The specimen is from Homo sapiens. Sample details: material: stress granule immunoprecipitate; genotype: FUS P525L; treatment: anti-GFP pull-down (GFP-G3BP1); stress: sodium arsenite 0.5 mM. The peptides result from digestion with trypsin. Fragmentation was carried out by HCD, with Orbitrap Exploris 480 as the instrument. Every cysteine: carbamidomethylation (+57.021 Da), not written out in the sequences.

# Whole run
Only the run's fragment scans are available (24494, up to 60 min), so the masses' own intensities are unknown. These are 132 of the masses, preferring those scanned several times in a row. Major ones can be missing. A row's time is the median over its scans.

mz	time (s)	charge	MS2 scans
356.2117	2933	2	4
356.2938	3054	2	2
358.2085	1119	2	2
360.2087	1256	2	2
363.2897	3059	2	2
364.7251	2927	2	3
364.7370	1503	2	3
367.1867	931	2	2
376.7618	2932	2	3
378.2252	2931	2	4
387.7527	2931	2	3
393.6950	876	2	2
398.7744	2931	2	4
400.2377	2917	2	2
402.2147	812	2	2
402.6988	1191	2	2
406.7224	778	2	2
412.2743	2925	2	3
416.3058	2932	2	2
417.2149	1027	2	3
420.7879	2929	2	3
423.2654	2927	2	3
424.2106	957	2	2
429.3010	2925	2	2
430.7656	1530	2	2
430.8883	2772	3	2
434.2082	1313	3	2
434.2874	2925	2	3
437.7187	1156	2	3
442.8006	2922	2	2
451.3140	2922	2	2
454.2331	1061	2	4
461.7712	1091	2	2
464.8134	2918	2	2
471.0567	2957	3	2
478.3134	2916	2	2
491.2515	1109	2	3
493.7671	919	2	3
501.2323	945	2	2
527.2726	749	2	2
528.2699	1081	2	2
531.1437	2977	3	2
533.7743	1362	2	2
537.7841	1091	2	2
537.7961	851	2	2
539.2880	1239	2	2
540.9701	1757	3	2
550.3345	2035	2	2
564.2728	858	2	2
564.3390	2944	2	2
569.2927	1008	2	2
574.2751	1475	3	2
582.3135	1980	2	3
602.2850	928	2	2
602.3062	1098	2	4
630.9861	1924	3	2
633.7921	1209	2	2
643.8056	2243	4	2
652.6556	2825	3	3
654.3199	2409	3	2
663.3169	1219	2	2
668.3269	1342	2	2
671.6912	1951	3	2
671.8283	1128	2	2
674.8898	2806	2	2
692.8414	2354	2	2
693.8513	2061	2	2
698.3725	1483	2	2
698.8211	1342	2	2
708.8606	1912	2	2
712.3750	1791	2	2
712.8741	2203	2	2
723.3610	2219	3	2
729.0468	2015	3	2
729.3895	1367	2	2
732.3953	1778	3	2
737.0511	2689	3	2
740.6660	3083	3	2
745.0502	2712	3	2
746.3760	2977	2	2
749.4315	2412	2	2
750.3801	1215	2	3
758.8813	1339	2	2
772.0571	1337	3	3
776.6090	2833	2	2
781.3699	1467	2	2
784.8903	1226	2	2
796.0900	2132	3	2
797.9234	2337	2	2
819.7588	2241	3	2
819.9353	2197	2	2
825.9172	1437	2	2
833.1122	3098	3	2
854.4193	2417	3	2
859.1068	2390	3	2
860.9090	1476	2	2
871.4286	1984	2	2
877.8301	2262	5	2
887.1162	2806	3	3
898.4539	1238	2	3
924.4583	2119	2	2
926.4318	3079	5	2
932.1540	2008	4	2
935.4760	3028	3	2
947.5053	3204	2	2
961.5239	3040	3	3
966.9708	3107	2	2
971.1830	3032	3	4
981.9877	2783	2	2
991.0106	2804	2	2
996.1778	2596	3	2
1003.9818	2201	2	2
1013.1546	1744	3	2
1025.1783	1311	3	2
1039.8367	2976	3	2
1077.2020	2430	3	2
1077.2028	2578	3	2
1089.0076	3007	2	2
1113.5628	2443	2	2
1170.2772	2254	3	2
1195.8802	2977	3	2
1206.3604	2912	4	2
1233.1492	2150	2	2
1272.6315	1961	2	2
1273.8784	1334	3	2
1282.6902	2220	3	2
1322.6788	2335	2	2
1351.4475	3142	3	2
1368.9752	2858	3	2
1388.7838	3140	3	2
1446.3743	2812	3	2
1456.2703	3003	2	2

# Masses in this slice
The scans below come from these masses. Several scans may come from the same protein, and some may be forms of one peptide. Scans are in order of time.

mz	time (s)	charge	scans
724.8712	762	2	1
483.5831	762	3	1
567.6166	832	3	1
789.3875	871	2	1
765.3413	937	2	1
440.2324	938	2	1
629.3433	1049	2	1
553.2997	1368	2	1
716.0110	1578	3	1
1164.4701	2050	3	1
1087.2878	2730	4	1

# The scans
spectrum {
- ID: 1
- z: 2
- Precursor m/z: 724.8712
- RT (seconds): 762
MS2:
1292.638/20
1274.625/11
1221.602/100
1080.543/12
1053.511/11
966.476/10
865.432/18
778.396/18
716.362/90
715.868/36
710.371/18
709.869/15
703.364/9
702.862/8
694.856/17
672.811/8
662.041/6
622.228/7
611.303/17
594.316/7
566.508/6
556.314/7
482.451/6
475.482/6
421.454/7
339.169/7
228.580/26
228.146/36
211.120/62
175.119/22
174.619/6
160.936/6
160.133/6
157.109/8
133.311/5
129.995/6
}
Call: ARPASTSPSPGAHGR (99%)
From: Serine/arginine repetitive matrix protein 3 (SRRM3, A6NNA2)
Explained peaks:
y1-18 157.11
y1 175.12
b2-17 211.12
b2 228.15
int PSPG 339.17
y6 594.32
y13^2 611.30
p-18^2 715.87
p-17^2 716.36
y8 778.40
y9 865.43
y10 966.48
y11 1053.51
b12 1080.54
y13 1221.60
b14 1274.63

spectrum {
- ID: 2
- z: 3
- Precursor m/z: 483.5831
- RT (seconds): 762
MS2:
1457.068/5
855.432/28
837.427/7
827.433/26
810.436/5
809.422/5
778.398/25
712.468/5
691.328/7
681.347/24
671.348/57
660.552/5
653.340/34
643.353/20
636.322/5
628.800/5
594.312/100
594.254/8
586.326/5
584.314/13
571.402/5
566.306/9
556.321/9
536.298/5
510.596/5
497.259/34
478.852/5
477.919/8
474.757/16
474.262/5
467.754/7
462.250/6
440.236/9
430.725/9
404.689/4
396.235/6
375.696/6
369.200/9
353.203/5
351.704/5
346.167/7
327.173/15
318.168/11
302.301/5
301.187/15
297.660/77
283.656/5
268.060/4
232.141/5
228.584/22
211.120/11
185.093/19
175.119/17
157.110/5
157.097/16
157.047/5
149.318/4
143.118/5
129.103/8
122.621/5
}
Same neutral mass as scan 1, at another charge and at about the same time. Recurring here: that scan's y1, y6 and y8.
Call: ARPASTSPSPGAHGR (99%)
From: Serine/arginine repetitive matrix protein 3 (SRRM3, A6NNA2)
Explained peaks:
int SP-28 157.10
y1-18 157.11
y1 175.12
int SP 185.09
b2-17 211.12
y2 232.14
b6-18^2 283.66
y6^2 297.66
b7-18^2 327.17
y3 369.20
b8-18^2 375.70
b4 396.24
y4 440.24
y5 497.26
a6 556.32
b6-18 566.31
b6 584.31
y6 594.31
a7 643.35
b7-18 653.34
b7 671.35
y7 681.35
y8 778.40
b9-18 837.43
b9 855.43

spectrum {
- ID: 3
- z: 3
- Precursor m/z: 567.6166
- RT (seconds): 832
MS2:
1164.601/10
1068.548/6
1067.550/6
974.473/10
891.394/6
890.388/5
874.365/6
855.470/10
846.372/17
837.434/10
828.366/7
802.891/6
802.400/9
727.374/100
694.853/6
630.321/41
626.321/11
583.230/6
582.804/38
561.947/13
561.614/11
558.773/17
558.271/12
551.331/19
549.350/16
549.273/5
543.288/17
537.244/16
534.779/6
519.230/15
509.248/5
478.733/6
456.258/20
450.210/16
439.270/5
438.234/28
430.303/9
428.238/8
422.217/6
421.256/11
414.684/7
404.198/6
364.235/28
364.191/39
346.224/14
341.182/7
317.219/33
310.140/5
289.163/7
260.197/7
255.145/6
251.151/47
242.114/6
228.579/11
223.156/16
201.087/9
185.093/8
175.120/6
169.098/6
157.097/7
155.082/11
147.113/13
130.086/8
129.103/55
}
Call: PGSAHSPPDKPSSPSPR (99%)
From: Serine/arginine repetitive matrix protein 3 (SRRM3, A6NNA2)
Explained peaks:
b2 155.08
int SP-28 157.10
y1 175.12
int SP 185.09
b3 242.11
y2-17 255.15
int PPD 310.14
int PDK 341.18
y7^2 364.19
b9-18^2 414.68
a5 422.22
y8^2 428.24
int PPDK 438.23
b5 450.21
y4 456.26
b10-18^2 478.73
a6 509.25
b6-18 519.23
b6 537.24
y5 543.29
p-18^3 561.61
p-17^3 561.95
y11^2 582.80
y12^2 626.32
y6 630.32
y13^2 694.85
y7 727.37
y16^2 802.40
b9-18 828.37
b9 846.37
y8 855.47
b10 974.47
y10 1067.55
y10 iso1 1068.55
y11 1164.60

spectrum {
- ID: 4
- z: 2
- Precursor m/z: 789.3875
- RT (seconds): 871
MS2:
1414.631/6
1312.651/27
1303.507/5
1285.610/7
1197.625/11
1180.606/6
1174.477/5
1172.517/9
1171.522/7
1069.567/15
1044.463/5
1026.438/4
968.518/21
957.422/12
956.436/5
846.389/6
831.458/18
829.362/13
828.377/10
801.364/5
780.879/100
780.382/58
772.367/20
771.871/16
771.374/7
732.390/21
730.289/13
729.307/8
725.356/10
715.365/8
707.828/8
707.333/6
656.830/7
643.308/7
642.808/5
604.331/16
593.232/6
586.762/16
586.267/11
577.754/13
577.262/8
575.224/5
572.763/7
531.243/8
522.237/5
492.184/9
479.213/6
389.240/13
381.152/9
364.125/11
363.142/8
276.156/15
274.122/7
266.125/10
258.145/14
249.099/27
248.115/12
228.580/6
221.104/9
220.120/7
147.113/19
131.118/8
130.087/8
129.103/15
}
Call: QHDQTHVQSQLEK (99%)
From: Centrosomal protein of 57 kDa (CEP57, Q86XR8)
Explained peaks:
y1-18 129.10
y1-17 130.09
y1 147.11
b2-18 248.12
b2-17 249.10
y2-18 258.15
b2 266.13
y2 276.16
b3-18 363.14
b3-17 364.13
b3 381.15
y3 389.24
b8-17^2 479.21
b4-17 492.18
b9-18^2 522.24
b9^2 531.24
b10-18^2 586.27
b10-17^2 586.76
b5-17 593.23
y5 604.33
b11-18^2 642.81
b11-17^2 643.31
y11^2 656.83
b12-18^2 707.33
b12-17^2 707.83
y6-17 715.37
y12^2 725.36
b6-18 729.31
b6-17 730.29
y6 732.39
p-18^2 780.38
p-17^2 780.88
b7-18 828.38
b7-17 829.36
y7 831.46
b7 846.39
b8-18 956.44
b8-17 957.42
y8 968.52
y9 1069.57
b10-18 1171.52
b10-17 1172.52
y10-17 1180.61
y10 1197.63
y11 1312.65
b12-17 1414.63

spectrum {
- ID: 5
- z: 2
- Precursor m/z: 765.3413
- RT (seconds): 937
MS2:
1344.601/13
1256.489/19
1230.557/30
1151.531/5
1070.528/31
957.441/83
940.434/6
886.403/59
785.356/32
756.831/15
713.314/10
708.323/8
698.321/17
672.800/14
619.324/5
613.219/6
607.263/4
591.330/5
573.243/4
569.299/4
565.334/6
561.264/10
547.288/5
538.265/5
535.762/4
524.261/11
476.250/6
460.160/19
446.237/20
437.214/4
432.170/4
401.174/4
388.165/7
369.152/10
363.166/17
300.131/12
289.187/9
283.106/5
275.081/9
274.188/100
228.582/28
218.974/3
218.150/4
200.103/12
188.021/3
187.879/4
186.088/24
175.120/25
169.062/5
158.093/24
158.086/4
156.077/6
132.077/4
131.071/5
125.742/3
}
Call: NANCLATSHDGDVR (99%)
From: GATOR2 complex protein WDR59 (WDR59, Q6PJI9)
Explained peaks:
a2 158.09
b2-17 169.06
y1 175.12
b2 186.09
y2 274.19
int NC 275.08
b3-17 283.11
b3 300.13
int NCL 388.17
a4 432.17
y4 446.24
b4 460.16
y10^2 535.76
y5 561.26
b5 573.24
y11-17^2 607.26
y12^2 672.80
y6 698.32
y13^2 708.32
p-17^2 756.83
y7 785.36
y8 886.40
y9 957.44
y10 1070.53
y11 1230.56
b12 1256.49
y12 1344.60

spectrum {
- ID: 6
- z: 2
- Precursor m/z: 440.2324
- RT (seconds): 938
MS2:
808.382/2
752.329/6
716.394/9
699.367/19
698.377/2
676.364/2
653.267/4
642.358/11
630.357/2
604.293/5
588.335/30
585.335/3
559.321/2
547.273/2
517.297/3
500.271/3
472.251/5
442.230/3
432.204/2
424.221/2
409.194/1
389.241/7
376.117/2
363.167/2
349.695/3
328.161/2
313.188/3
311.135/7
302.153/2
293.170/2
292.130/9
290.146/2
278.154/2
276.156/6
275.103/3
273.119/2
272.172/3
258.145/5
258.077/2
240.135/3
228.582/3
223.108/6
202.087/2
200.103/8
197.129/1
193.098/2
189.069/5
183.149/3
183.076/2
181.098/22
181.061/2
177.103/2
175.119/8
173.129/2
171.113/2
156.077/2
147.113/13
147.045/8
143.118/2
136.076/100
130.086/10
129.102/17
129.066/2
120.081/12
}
Call: YQAQLEK (99%)
From: Centrosomal protein of 57 kDa (CEP57, Q86XR8)
Explained peaks:
y1-18 129.10
y1-17 130.09
imm Y 136.08
y1 147.11
int QA 200.10
y2-18 258.15
b2-17 275.10
y2 276.16
b2 292.13
int AQL 313.19
int QAQ 328.16
y6-18^2 349.70
b3 363.17
y3 389.24
int AQLE 442.23
y4-17 500.27
y4 517.30
y5 588.34
y6-17 699.37
y6 716.39

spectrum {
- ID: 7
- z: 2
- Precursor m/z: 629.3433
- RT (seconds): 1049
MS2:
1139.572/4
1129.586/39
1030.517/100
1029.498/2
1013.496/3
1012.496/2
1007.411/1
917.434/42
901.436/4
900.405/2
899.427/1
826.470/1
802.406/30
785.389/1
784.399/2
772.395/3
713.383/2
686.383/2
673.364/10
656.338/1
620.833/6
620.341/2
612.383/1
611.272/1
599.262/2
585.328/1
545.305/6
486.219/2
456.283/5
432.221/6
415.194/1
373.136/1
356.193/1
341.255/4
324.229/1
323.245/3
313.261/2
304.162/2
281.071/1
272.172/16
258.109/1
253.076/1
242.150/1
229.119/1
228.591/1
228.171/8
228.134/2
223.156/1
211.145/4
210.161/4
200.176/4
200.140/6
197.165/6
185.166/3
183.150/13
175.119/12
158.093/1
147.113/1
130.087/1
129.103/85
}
Call: KVLDEQIQER (99%)
From: Centrosomal protein of 57 kDa (CEP57, Q86XR8)
Explained peaks:
y1-17 158.09
y1 175.12
a2 200.18
b2-18 210.16
b2-17 211.15
b2 228.17
int LD 229.12
int QI 242.15
int EQ 258.11
y2 304.16
a3 313.26
b3-18 323.25
b3-17 324.23
b3 341.26
int DEQ 373.14
y3-17 415.19
y3 432.22
b4 456.28
int LDEQ 486.22
y4 545.31
b5 585.33
p-18^2 620.34
p-17^2 620.83
y5-17 656.34
y5 673.36
b6 713.38
y6-18 784.40
y6 802.41
b7 826.47
y7-18 899.43
y7-17 900.41
y7 917.43
y8-17 1013.50
y8 1030.52
y9 1129.59
Another precursor seems to contribute: NLQEGQVTDPR (2+), giving b2 228.13, y2 272.17, b3 356.19, y7 772.40, y8 901.44, y9 1029.50

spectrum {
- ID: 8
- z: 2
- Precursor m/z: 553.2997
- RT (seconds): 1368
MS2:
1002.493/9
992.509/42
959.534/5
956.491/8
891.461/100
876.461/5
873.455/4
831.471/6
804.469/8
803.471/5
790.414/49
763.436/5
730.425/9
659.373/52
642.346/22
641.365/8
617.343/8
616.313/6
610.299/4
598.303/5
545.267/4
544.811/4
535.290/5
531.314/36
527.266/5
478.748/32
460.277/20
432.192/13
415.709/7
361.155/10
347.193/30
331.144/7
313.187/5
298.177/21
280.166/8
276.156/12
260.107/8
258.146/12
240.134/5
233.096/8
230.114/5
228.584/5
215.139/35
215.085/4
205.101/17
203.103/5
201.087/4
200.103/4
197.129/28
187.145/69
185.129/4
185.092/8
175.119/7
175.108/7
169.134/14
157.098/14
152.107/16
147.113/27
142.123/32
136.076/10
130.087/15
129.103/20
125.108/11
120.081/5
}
Call: LTTMQALAEK (99%)
From: Centrosomal protein of 57 kDa (CEP57, Q86XR8)
Explained peaks:
y1-18 129.10
y1-17 130.09
y1 147.11
int TT-28 175.11
int TT-18 185.09
int AL 185.13
a2 187.15
b2-18 197.13
int QA 200.10
int AE 201.09
int TT 203.10
int TM-28 205.10
int TM-18 215.09
b2 215.14
int TM 233.10
y2-18 258.15
int MQ 260.11
y2 276.16
b3-18 298.18
int QAL 313.19
int MQA 331.14
y3 347.19
int TMQ 361.16
int TMQA 432.19
y4 460.28
y5 531.31
y6-18 641.37
y6-17 642.35
y6 659.37
y7 790.41
y8-18 873.46
y8 891.46
y9 992.51

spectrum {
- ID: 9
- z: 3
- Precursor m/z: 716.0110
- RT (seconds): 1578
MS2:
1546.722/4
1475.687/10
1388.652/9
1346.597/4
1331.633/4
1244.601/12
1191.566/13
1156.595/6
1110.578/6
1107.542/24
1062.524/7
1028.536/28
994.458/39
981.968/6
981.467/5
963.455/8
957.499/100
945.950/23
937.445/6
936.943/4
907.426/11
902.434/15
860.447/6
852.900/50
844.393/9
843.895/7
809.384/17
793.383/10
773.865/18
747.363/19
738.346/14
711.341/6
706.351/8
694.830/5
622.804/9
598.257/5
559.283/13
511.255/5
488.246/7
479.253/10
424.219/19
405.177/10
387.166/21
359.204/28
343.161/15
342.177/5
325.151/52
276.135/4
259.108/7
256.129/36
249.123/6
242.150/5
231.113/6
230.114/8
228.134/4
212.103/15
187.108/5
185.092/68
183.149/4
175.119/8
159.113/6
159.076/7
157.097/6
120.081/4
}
Call: [+42.0106]-AAASVSAASGSHLSNSFAEPSR (99%)
From: Centrosomal protein of 57 kDa (CEP57, Q86XR8)
Explained peaks:
imm F 120.08
a2 157.10
int AS 159.08
int SV-28 159.11
y1 175.12
b2 185.09
int SV 187.11
int AAS-18 212.10
a3 228.13
int AAS 230.11
b3 256.13
b4-18 325.15
y3-17 342.18
b4 343.16
y3 359.20
b5-18 424.22
y4 488.25
b6-18 511.26
y5 559.28
y11^2 622.80
y13^2 694.83
y6 706.35
y14^2 738.35
y15^2 773.87
y7 793.38
y16^2 809.38
y17-18^2 843.90
y17-17^2 844.39
y17^2 852.90
y8 907.43
y19-18^2 936.94
y19-17^2 937.45
y19^2 945.95
y20^2 981.47
y20^2 iso1 981.97
y9 994.46
y10 1107.54
y11 1244.60
y12 1331.63
y13 1388.65
y14 1475.69
y15 1546.72
Another precursor seems to contribute: EFQAPIGSEEGLR (2+), giving b3 405.18, y7 747.36, y8 860.45, y9 957.50, y10 1028.54, y11 1156.60

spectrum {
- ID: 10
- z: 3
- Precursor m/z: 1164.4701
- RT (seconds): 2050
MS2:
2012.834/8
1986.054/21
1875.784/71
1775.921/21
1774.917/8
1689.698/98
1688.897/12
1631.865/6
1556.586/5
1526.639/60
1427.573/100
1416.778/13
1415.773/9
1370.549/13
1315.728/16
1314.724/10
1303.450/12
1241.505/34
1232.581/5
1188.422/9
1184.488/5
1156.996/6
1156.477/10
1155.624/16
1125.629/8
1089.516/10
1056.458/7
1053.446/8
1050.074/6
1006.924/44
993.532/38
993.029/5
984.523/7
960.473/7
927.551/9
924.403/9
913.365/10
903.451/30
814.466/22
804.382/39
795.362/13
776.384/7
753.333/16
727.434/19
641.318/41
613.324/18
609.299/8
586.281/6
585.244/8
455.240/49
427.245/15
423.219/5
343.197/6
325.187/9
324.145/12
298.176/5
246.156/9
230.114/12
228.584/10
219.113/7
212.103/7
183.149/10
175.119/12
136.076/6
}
Call: LTEGAEPGLEYAPFDDDDGPVDCDCPASCYR (60%)
From: Serine/arginine repetitive matrix protein 3 (SRRM3, A6NNA2), if the peptide is right
Explained peaks:
imm Y 136.08
y1 175.12
y4 585.24
y6 753.33
y7 913.37
y28^3 1050.07
y9 1188.42
y10 1303.45
y13 1556.59
Another precursor seems to contribute: QTLPISGSQTGSSGVISPQELLK (2+), giving b2 230.11, b3 343.20, y6 727.43, y7 814.47, y8 927.55, y13 1314.72, y14 1415.77, y18 1774.92

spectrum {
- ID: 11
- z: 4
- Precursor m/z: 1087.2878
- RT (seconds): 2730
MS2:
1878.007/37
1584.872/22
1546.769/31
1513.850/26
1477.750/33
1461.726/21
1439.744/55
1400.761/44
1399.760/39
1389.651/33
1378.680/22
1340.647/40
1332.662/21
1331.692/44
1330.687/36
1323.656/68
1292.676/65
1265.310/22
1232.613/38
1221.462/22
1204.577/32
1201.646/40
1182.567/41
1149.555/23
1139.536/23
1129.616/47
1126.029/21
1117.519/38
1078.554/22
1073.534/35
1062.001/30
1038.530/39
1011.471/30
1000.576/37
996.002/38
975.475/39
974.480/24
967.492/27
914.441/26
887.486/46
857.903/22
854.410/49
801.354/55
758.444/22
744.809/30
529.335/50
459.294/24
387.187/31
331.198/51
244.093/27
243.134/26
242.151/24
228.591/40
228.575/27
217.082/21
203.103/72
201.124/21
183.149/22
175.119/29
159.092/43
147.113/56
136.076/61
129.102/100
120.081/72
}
Call: KLSVTPPSSNGINEELSEVLQTLQDEFGQMSFDHQQLAK as its M+1 isotope (85%)
From: Centrosomal protein of 57 kDa (CEP57, Q86XR8)
Explained peaks:
imm F 120.08
y1-18 129.10
y1 147.11
y2-17 201.12
y4 459.29
b5 529.34
y25^3 974.48
y17^2 1011.47
y18^2 1062.00
y9 1073.53
y19-17^2 1117.52
y19^2 1126.03
y20^2 1182.57
y10 1204.58
b25-18^2 1331.69
y12 1389.65

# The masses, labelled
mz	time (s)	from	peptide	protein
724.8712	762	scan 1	ARPASTSPSPGAHGR	SRRM3
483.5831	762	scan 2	ARPASTSPSPGAHGR	SRRM3
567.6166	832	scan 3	PGSAHSPPDKPSSPSPR	SRRM3
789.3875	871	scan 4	QHDQTHVQSQLEK	CEP57
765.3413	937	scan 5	NANCLATSHDGDVR	WDR59
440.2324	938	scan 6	YQAQLEK	CEP57
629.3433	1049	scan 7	KVLDEQIQER	CEP57
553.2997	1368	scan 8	LTTMQALAEK	CEP57
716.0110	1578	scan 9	[+42.0106]-AAASVSAASGSHLSNSFAEPSR	CEP57
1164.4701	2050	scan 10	LTEGAEPGLEYAPFDDDDGPVDCDCPASCYR (uncertain)	SRRM3, if the peptide is right
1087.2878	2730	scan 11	KLSVTPPSSNGINEELSEVLQTLQDEFGQMSFDHQQLAK as its M+1 isotope	CEP57

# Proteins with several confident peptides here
- Scans 1, 2 and 3: 2 peptides of Serine/arginine repetitive matrix protein 3 (SRRM3, A6NNA2). These scans cover residues 328-344 and 465-479 of its 597 residues. Scan 10 may belong here too.
- Scans 4, 6, 7, 8, 9 and 11: 6 peptides of Centrosomal protein of 57 kDa (CEP57, Q86XR8). These scans cover residues 2-23, 106-115, 176-188, 199-208, 345-383 and 421-427 of its 500 residues.